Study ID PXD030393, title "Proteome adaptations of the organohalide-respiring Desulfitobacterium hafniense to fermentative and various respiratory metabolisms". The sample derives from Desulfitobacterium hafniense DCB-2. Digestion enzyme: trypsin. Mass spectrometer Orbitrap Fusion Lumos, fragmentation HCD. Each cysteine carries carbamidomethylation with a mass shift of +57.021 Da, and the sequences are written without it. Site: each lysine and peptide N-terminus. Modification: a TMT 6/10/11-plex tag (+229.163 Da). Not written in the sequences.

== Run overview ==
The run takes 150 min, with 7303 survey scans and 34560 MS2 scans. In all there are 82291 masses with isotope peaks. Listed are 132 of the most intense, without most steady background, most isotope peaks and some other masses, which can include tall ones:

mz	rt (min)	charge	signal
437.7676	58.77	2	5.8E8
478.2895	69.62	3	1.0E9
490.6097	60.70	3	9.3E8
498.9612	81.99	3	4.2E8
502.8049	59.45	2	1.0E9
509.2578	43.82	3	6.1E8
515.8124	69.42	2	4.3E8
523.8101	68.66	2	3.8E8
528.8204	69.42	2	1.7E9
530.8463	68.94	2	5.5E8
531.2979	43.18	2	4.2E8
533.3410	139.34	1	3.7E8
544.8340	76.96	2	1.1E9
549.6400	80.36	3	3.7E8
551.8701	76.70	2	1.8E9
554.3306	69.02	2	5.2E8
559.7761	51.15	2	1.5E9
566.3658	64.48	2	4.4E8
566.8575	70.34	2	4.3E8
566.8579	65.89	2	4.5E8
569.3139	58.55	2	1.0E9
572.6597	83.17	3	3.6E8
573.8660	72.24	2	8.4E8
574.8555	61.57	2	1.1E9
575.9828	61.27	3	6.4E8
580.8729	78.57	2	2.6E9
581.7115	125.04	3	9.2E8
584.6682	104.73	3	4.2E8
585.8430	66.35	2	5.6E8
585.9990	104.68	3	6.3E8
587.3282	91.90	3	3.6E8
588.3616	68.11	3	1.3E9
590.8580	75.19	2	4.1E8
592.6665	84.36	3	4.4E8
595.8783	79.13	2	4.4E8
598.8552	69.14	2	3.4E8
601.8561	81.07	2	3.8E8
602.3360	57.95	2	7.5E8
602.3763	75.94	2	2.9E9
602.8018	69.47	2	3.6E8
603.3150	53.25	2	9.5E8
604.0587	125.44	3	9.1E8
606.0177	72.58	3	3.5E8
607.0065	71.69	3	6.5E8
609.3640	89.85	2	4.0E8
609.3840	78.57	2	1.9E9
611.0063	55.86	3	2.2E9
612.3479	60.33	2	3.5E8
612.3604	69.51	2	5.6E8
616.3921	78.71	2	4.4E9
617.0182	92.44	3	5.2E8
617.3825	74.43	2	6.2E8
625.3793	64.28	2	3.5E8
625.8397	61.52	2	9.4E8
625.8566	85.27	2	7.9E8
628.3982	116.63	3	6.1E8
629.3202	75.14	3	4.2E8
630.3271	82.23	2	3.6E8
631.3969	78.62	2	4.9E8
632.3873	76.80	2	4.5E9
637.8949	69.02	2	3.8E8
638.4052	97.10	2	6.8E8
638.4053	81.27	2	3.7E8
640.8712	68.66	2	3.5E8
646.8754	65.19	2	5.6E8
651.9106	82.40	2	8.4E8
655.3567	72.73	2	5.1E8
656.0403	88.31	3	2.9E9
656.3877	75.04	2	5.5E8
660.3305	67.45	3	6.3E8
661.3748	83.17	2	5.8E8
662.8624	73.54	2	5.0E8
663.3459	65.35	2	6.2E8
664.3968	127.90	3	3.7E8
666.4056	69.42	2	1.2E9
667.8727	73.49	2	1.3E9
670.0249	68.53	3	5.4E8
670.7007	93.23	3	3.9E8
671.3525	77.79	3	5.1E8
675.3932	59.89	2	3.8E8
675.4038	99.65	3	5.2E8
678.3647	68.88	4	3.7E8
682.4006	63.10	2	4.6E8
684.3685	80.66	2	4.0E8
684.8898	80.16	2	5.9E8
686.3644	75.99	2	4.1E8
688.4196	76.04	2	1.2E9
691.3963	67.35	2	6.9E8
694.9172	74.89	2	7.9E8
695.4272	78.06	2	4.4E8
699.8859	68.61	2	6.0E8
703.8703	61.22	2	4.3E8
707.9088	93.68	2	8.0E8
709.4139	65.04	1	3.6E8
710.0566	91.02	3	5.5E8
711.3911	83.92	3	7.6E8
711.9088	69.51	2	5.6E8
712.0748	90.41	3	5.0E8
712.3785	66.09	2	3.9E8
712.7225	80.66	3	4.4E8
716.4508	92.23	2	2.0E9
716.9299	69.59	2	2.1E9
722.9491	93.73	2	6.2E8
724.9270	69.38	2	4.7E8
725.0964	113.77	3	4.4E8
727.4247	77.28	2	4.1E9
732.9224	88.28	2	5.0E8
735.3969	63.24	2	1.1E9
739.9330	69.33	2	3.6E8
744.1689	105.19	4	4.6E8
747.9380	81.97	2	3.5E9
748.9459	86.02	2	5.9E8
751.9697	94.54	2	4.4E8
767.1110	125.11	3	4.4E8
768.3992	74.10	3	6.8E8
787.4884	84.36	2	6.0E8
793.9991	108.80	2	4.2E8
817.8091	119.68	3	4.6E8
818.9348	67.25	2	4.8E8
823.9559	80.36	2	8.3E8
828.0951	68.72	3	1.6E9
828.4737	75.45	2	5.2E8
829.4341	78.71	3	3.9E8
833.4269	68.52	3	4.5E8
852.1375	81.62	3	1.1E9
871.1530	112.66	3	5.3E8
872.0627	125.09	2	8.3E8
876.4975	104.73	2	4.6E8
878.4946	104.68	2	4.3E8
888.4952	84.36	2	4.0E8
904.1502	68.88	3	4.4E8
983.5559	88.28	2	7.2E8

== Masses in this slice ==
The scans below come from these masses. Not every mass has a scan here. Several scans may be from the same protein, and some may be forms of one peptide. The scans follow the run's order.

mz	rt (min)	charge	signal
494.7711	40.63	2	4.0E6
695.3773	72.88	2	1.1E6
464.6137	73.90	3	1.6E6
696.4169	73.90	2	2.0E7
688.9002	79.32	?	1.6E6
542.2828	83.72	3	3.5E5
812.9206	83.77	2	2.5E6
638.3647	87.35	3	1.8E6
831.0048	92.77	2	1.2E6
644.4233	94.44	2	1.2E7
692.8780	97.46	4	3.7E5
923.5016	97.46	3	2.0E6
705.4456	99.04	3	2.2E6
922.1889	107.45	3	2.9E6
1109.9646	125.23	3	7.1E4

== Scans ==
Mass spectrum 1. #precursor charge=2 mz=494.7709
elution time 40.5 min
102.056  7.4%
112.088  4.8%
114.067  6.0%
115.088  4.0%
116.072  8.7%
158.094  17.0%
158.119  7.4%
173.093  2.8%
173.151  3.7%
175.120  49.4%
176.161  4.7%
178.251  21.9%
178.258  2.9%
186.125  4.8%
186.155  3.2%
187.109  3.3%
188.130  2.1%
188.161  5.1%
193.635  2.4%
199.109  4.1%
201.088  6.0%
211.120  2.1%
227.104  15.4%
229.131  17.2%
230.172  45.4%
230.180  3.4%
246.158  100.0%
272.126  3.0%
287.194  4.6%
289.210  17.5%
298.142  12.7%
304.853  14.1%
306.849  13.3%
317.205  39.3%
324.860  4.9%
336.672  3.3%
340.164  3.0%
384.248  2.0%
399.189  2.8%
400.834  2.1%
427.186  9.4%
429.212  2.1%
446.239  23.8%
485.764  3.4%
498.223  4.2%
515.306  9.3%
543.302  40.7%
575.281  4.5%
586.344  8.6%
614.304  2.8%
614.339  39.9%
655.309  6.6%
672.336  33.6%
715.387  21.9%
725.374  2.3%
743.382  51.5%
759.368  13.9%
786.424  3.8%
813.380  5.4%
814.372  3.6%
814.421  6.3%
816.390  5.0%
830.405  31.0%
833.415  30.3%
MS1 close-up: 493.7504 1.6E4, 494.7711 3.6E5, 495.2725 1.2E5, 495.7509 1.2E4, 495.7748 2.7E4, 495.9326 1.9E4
Top candidate: SPEAEAR (firm, 99%)
Source protein: ATP-dependent DNA helicase (Dhaf_1514, B8FP41)
Fragment ions: imm(E) (102.056), imm(R-NH3) (112.088), y1-NH3 (158.094), internal-EA-CO (173.093), y1 (175.120), internal-PE-CO (199.109), internal-EA (201.088), internal-PE (227.104), y2-NH3 (229.131), tag ion (230.172), y2 (246.158), internal-AEA (272.126), a1 (289.210), internal-PEA (298.142), b1 (317.205), y6++ (336.672), internal-PEAE (427.186), y4-NH3 (429.212), y4 (446.239), parent-H2O++ (485.764), internal-PEAEA (498.223), a3 (515.306), b3 (543.302), y5 (575.281), a4 (586.344), b4 (614.339), y6-NH3 (655.309), y6 (672.336), a5 (715.387), b5-H2O (725.374), b5 (743.382), a6 (786.424), b6 (814.421)

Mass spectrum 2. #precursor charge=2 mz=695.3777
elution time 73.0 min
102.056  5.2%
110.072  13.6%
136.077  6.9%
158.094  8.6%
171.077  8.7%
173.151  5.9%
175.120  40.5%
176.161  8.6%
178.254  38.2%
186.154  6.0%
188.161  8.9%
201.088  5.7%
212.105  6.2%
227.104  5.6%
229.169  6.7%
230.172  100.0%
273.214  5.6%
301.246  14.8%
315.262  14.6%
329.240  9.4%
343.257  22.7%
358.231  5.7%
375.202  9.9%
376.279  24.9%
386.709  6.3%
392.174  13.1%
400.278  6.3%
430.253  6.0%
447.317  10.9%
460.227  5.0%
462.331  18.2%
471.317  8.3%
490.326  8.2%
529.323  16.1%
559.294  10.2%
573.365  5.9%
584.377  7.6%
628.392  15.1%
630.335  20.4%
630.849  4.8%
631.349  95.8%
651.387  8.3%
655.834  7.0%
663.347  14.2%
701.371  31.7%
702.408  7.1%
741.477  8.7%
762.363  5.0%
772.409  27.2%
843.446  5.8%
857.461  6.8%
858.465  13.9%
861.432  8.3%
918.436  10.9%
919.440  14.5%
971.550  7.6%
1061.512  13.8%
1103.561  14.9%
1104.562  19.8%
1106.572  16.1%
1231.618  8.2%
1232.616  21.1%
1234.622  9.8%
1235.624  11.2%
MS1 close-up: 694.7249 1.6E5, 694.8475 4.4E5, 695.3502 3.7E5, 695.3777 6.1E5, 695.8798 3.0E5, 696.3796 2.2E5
Top candidate: VAEVIQEGCR (firm, 99%)
Source protein: Diguanylate cyclase and metal dependent phosphohydrolase (Dhaf_2264, B8FST4)
Fragment ions: imm(E) (102.056), y1-NH3 (158.094), y1 (175.120), tag ion (230.172), a1 (301.246), b1 (329.240), y3 (392.174), b2 (400.278), b3 (529.323), b4 (628.392), b5 (741.477), y6 (762.363), y7 (861.432), y9 (1061.512)

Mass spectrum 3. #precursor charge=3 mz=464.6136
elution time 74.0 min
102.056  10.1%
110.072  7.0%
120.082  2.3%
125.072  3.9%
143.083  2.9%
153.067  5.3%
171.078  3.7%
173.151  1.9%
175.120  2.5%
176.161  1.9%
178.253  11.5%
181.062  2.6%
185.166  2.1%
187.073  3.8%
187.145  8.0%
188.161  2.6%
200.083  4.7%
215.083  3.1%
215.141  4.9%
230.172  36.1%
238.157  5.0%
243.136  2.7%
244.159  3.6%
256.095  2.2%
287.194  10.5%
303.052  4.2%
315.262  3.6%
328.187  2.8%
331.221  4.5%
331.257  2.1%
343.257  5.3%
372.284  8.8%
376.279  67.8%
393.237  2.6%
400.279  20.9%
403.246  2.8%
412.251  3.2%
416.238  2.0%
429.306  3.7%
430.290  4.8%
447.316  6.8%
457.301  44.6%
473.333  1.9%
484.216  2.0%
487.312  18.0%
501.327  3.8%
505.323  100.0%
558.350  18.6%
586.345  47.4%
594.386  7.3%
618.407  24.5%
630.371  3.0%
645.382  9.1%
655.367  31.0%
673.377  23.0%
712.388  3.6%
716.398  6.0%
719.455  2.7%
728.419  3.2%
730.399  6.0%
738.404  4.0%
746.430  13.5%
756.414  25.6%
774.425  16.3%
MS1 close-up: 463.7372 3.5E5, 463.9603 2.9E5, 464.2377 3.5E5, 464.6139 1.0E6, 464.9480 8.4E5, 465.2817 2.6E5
Top candidate: GLGESTLEK (firm, 99%)
Source protein: ATP-dependent DNA helicase (Dhaf_1514, B8FP41)
Fragment ions: imm(E) (102.056), internal-GE (187.073), internal-TL-CO (187.145), internal-TL (215.141), tag ion (230.172), internal-LE (243.136), y2-H2O++ (244.159), b1 (287.194), a2 (372.284), y1 (376.279), b2 (400.279), a3 (429.306), b3 (457.301), y2-H2O (487.312), y2 (505.323), a4 (558.350), b4 (586.345), y3 (618.407), a5 (645.382), b5-H2O (655.367), b5 (673.377), y4 (719.455), a6 (746.430), b6-H2O (756.414), b6 (774.425)

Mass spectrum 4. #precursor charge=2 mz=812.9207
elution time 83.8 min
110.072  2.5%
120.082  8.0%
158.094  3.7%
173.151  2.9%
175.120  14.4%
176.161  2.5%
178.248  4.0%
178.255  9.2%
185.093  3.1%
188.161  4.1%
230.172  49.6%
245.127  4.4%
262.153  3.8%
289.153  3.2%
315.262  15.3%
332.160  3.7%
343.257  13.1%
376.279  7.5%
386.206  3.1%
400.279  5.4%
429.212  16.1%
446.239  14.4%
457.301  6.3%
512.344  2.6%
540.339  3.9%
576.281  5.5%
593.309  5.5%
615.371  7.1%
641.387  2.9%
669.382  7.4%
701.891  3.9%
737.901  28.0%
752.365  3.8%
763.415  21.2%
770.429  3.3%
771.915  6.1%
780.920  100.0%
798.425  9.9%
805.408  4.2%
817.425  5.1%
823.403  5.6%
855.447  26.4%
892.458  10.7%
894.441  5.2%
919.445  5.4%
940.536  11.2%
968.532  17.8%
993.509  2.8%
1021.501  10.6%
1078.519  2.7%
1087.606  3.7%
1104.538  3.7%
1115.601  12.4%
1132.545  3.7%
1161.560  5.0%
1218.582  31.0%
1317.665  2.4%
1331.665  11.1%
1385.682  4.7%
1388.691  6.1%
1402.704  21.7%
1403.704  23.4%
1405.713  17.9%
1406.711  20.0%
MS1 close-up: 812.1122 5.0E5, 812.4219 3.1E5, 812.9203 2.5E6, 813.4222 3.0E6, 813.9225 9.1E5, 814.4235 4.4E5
Top candidate: LGGM(ox)EEGIFPSSR (firm, 99%)
Source protein: ATP-dependent DNA helicase (Dhaf_1514, B8FP41)
Fragment ions: imm(F) (120.082), y1-NH3 (158.094), y1 (175.120), tag ion (230.172), y2-NH3 (245.127), y2 (262.153), a1 (315.262), y3-NH3 (332.160), b1 (343.257), b2 (400.279), y4-NH3 (429.212), y4 (446.239), b3 (457.301), b4-CH4SO (540.339), y5-NH3 (576.281), y5 (593.309), b5-CH4SO (669.382), y7 (763.415), parent-CH4SO++ (780.920), b6-CH4SO (798.425), b7-CH4SO (855.447), y8 (892.458), b7 (919.445), b8-CH4SO (968.532), y9 (1021.501), y10-CH4SO (1104.538), b9-CH4SO (1115.601), y11-CH4SO (1161.560), y12-CH4SO (1218.582)

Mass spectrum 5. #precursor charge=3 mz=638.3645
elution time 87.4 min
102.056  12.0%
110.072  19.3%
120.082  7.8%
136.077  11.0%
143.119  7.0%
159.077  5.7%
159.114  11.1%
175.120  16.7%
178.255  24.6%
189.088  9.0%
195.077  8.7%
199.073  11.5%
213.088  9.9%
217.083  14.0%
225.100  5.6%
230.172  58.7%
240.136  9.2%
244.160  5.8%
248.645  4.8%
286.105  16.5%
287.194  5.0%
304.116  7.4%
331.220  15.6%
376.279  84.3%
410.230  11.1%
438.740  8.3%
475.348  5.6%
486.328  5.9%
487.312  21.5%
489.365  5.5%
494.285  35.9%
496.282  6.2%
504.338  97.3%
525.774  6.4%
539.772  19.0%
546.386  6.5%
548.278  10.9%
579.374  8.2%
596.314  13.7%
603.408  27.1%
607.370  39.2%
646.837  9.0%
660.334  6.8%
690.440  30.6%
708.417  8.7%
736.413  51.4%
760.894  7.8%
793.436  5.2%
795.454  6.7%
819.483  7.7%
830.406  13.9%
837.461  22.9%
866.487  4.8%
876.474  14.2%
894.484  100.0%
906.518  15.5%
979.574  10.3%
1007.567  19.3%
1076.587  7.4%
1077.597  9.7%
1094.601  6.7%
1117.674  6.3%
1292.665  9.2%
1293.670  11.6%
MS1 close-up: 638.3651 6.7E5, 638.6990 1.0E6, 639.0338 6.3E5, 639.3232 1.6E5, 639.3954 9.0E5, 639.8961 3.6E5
Top candidate: TYLETGLSESVQK (firm, 99%)
Source protein: HTH cro/C1-type domain-containing protein (Dhaf_4949, B8G0K6)
Fragment ions: imm(E) (102.056), imm(Y) (136.077), internal-TG (159.077), internal-SE-CO (189.088), internal-SE-H2O (199.073), internal-SE (217.083), tag ion (230.172), y2-NH3++ (244.160), internal-SES-H2O (286.105), internal-SES (304.116), b1 (331.220), y1 (376.279), y2-H2O (486.328), y2-NH3 (487.312), b2 (494.285), y2 (504.338), a3 (579.374), y3 (603.408), b3 (607.370), y4 (690.440), a4 (708.417), b4 (736.413), y5 (819.483), b5 (837.461), a6 (866.487), b6-H2O (876.474), b6 (894.484), y6 (906.518), a7 (979.574), b7 (1007.567), b8-H2O (1076.587), b8-H2O M+1 (1077.597), b8 (1094.601), b10-H2O (1292.665), b10-H2O M+1 (1293.670)

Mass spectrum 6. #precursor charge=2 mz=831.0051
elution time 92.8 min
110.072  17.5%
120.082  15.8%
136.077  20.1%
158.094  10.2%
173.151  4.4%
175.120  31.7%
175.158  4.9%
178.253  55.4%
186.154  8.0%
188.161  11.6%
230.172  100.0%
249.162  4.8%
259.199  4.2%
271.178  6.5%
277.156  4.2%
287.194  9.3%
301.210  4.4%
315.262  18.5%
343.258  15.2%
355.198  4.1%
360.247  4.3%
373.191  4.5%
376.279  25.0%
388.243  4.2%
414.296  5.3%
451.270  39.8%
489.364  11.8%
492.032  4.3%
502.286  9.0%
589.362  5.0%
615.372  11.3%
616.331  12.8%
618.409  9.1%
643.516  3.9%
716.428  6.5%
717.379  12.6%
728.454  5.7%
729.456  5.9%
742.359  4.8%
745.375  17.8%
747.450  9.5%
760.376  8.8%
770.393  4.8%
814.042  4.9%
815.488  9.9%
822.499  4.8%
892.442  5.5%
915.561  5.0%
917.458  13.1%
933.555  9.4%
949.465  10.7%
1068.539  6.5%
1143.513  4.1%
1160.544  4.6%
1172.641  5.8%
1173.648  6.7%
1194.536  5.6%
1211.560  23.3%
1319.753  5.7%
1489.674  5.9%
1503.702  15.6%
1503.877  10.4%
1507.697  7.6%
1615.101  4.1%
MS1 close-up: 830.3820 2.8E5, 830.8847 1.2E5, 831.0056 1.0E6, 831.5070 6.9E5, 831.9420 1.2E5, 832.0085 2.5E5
Top candidate: IAGSGLSVEELK (firm, 99%)
Source protein: Probable nitronate monooxygenase (Dhaf_3815, B8FRS1)
Fragment ions: tag ion (230.172), a1 (315.262), b1 (343.258), y1 (376.279), b2 (414.296), y2 (489.364), b5 (615.372), y3 (618.409), b6 (728.454), y4 (747.450), b7 (815.488), parent-NH3++ (822.499), y6 (933.555), b10 (1172.641), b10 M+1 (1173.648)

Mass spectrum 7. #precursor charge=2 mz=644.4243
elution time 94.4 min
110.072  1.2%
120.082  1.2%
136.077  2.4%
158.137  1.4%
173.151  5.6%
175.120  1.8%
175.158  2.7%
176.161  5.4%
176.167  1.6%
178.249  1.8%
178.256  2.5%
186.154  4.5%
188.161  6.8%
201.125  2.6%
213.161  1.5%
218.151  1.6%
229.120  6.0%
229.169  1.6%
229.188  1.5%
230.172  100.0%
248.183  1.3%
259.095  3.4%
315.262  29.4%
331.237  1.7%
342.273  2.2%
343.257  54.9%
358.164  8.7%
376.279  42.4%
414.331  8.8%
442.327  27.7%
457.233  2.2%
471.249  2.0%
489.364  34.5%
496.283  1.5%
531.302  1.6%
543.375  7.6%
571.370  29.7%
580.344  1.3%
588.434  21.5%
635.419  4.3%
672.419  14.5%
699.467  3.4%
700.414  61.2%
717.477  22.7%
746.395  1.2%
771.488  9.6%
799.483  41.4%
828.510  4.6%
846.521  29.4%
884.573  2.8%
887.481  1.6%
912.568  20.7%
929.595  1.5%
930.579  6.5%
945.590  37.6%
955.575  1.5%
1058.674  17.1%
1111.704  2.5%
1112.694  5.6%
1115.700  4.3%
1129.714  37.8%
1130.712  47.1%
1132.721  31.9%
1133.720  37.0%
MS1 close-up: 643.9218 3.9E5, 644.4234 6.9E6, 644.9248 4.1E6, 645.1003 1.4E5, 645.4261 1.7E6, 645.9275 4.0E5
Top candidate: LVEEVLK (firm, 99%)
Source protein: ATP-dependent DNA helicase (Dhaf_1514, B8FP41)
Fragment ions: internal-VE-CO (201.125), internal-VL (213.161), internal-VE (229.120), tag ion (230.172), internal-EE (259.095), a1 (315.262), b1 (343.257), internal-VEE (358.164), y1 (376.279), a2 (414.331), b2 (442.327), internal-VEEV (457.233), internal-EEVL (471.249), y2 (489.364), a3 (543.375), b3 (571.370), y3 (588.434), parent-H2O++ (635.419), a4 (672.419), y4-H2O (699.467), b4 (700.414), y4 (717.477), a5 (771.488), b5 (799.483), y5-H2O (828.510), y5 (846.521), a6 (884.573), b6 (912.568), y6 (945.590)

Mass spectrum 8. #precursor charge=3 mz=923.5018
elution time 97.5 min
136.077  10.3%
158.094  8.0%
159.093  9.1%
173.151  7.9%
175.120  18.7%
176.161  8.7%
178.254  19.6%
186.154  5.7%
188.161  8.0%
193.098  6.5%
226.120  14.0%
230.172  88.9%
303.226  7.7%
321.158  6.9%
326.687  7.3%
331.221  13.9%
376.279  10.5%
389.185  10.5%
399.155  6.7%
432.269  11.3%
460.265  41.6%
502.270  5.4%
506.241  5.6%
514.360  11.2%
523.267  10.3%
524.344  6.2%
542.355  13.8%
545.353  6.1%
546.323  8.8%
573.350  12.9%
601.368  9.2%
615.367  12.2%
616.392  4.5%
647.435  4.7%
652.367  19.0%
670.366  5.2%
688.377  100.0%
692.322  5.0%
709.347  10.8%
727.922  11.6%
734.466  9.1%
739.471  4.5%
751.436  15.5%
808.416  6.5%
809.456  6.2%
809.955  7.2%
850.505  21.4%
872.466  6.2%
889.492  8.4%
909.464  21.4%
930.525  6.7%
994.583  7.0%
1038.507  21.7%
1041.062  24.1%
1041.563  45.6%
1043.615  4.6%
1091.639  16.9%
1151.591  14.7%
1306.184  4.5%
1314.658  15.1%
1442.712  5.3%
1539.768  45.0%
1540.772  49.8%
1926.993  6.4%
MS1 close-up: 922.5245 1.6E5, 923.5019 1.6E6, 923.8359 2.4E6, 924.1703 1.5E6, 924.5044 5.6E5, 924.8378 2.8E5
Top candidate: TEIDPSKPQYIETVWGAGYR (firm, 99%)
Source protein: Stage 0 sporulation protein A homolog (Dhaf_2918, B8FYL8)
Fragment ions: imm(Y) (136.077), y1-NH3 (158.094), imm(W) (159.093), y1 (175.120), internal-PQ (226.120), tag ion (230.172), a1 (303.226), y2-NH3 (321.158), b1 (331.221), internal-PQY (389.185), a2 (432.269), b2 (460.265), internal-PQYI (502.270), y5-NH3 (506.241), y5 (523.267), internal-PSK-H2O (524.344), internal-PSK (542.355), a3 (545.353), b3 (573.350), b7++ (615.367), b4-H2O (670.366), b4 (688.377), y6-NH3 (692.322), y6 (709.347), b9++ (727.922), y7 (808.416), b10++ (809.456), b10++ M+1 (809.955), b6 (872.466), y8 (909.464), b12++ (930.525), y9 (1038.507), y16++ (1041.062), y16++ M+1 (1041.563), y10 (1151.591), y11 (1314.658), y12 (1442.712), y13 (1539.768), y13 M+1 (1540.772)

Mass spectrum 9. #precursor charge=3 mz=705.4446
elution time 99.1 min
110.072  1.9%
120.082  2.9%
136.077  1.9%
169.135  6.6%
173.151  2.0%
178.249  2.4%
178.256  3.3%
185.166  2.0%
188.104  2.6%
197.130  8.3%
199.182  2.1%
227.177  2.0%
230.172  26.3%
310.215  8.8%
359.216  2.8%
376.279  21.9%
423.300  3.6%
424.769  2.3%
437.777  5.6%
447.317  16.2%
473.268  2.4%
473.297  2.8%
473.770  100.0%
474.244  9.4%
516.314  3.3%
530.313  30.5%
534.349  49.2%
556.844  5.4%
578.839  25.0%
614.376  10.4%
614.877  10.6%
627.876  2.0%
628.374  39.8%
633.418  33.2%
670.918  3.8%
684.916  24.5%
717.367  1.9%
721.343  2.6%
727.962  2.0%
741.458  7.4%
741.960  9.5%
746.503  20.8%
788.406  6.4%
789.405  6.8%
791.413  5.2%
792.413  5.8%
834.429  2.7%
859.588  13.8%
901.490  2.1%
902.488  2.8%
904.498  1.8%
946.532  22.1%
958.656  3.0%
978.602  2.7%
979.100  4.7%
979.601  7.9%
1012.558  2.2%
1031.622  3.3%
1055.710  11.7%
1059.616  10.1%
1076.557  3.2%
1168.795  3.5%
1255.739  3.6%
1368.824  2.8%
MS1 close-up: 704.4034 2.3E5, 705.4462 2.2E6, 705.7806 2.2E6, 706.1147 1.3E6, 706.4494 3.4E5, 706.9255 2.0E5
Top candidate: EDKDIPVLLVSAK (firm, 99%)
Source protein: Stage 0 sporulation protein A homolog (Dhaf_2918, B8FYL8)
Fragment ions: internal-PV-CO (169.135), internal-PV (197.130), internal-LL-CO (199.182), internal-LL (227.177), tag ion (230.172), internal-IPV (310.215), b1 (359.216), y1 (376.279), internal-IPVL (423.300), y2 (447.317), internal-DK (473.297), b4++ (473.770), b2 (474.244), b5++ (530.313), y3 (534.349), b6++ (578.839), b7++ (628.374), y4 (633.418), b8++ (684.916), b9++ (741.458), b9++ M+1 (741.960), y5 (746.503), y6 (859.588), b4 (946.532), y7 (958.656), a5 (1031.622), y8 (1055.710), b5 (1059.616), y9 (1168.795), b7 (1255.739), b8 (1368.824)

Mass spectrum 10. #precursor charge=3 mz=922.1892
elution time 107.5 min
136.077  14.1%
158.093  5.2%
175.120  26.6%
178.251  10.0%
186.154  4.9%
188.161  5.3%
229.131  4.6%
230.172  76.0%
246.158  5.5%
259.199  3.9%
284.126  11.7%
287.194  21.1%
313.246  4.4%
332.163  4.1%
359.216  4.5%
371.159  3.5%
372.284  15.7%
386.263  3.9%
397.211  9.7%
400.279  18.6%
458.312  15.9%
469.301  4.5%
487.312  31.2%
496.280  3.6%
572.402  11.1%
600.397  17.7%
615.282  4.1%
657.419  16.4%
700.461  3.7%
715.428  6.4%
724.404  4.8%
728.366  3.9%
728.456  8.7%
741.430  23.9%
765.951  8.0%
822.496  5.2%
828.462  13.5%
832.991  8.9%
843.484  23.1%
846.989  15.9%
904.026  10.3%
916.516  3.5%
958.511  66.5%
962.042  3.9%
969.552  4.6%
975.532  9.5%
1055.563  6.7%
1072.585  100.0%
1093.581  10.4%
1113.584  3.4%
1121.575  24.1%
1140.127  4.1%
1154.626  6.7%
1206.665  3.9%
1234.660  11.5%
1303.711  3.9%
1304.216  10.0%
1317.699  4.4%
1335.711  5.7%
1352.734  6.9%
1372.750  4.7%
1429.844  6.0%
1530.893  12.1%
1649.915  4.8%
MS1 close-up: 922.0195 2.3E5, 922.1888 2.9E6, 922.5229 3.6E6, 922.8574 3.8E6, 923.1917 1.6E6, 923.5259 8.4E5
Top candidate: GLSLGADDYITKPFSPGELVAR (firm, 99%)
Source protein: Stage 0 sporulation protein A homolog (Dhaf_2918, B8FYL8)
Fragment ions: imm(Y) (136.077), y1-NH3 (158.093), y1 (175.120), y2-NH3 (229.131), tag ion (230.172), y2 (246.158), a1 (259.199), internal-PGE (284.126), b1 (287.194), internal-PFS (332.163), internal-SPGE (371.159), a2 (372.284), internal-PGEL (397.211), b2 (400.279), y4 (458.312), b3-H2O (469.301), b3 (487.312), internal-PGELV (496.280), a4 (572.402), b4 (600.397), internal-PFSPGE (615.282), b5 (657.419), a6 (700.461), y11++ (715.428), y7-NH3 (724.404), b6 (728.456), y7 (741.430), y12++ (765.951), y13++ (822.496), y8 (828.462), b7 (843.484), b12++ (846.989), y14++ (904.026), parent-NH3+++ (916.516), b8 (958.511), y9 (975.532), y10-NH3 (1055.563), y10 (1072.585), a9 (1093.581), b9 (1121.575), a10 (1206.665), b10 (1234.660), b11-H2O (1317.699), b11 (1335.711), y11 (1429.844), y12 (1530.893)

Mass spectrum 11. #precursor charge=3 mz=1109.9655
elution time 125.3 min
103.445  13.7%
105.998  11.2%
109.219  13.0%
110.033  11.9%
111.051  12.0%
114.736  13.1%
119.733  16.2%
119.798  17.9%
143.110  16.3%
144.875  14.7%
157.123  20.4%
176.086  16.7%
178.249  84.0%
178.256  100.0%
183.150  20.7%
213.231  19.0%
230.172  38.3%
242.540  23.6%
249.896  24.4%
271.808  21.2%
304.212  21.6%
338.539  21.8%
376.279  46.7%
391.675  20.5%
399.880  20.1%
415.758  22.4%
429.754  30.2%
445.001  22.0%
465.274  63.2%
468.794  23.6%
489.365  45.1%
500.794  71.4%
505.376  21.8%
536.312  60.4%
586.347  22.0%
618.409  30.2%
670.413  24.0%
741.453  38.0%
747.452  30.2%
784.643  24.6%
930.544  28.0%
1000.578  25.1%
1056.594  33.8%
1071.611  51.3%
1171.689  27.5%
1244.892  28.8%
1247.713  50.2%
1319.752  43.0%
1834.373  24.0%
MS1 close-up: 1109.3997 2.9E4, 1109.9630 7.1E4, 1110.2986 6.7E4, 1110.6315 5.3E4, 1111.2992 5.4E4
Compared with scan 6, the neutral mass is about 1666.88 Da heavier. Recurring here: scan 6's y1, y2, y3 and y4.
Top candidate: ISM(ox)APLAAAVAEEGGIGLIAGSGLSVEELK (tentative, 60%)
Source protein: Probable nitronate monooxygenase (Dhaf_3815, B8FRS1), if the peptide is right
Fragment ions: tag ion (230.172), y1 (376.279), y2 (489.365), y3 (618.409), y4 (747.452), b8 (1000.578), b9 (1071.611), y10 (1247.713)

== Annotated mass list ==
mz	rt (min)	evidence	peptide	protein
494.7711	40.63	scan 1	SPEAEAR	ATP-dependent DNA helicase (B8FP41)
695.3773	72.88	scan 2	VAEVIQEGCR	Diguanylate cyclase and metal dependent phosphohydrolase (B8FST4)
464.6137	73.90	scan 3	GLGESTLEK	ATP-dependent DNA helicase (B8FP41)
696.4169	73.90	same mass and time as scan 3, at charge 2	GLGESTLEK	ATP-dependent DNA helicase (B8FP41)
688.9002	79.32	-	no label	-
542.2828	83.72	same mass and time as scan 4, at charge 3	LGGM(ox)EEGIFPSSR	ATP-dependent DNA helicase (B8FP41)
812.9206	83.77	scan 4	LGGM(ox)EEGIFPSSR	ATP-dependent DNA helicase (B8FP41)
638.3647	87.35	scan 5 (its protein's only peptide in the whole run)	TYLETGLSESVQK	HTH cro/C1-type domain-containing protein (B8G0K6) (rests on one peptide)
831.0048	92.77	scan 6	IAGSGLSVEELK	Probable nitronate monooxygenase (B8FRS1)
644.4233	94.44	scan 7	LVEEVLK	ATP-dependent DNA helicase (B8FP41)
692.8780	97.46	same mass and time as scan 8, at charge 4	TEIDPSKPQYIETVWGAGYR	Stage 0 sporulation protein A homolog (B8FYL8)
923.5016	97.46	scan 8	TEIDPSKPQYIETVWGAGYR	Stage 0 sporulation protein A homolog (B8FYL8)
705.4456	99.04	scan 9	EDKDIPVLLVSAK	Stage 0 sporulation protein A homolog (B8FYL8)
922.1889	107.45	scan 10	GLSLGADDYITKPFSPGELVAR	Stage 0 sporulation protein A homolog (B8FYL8)
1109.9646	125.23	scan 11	ISM(ox)APLAAAVAEEGGIGLIAGSGLSVEELK (uncertain)	Probable nitronate monooxygenase (B8FRS1), if the peptide is right

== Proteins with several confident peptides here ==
- Scans 1, 3, 4 and 7: 4 peptides of ATP-dependent DNA helicase (Dhaf_1514, B8FP41). These scans cover residues 416-424, 480-486, 499-505 and 584-596 of its 755 residues.
- Scans 8, 9 and 10: 3 peptides of Stage 0 sporulation protein A homolog (Dhaf_2918, B8FYL8). These scans cover residues 69-81, 90-111 and 210-229 of its 232 residues.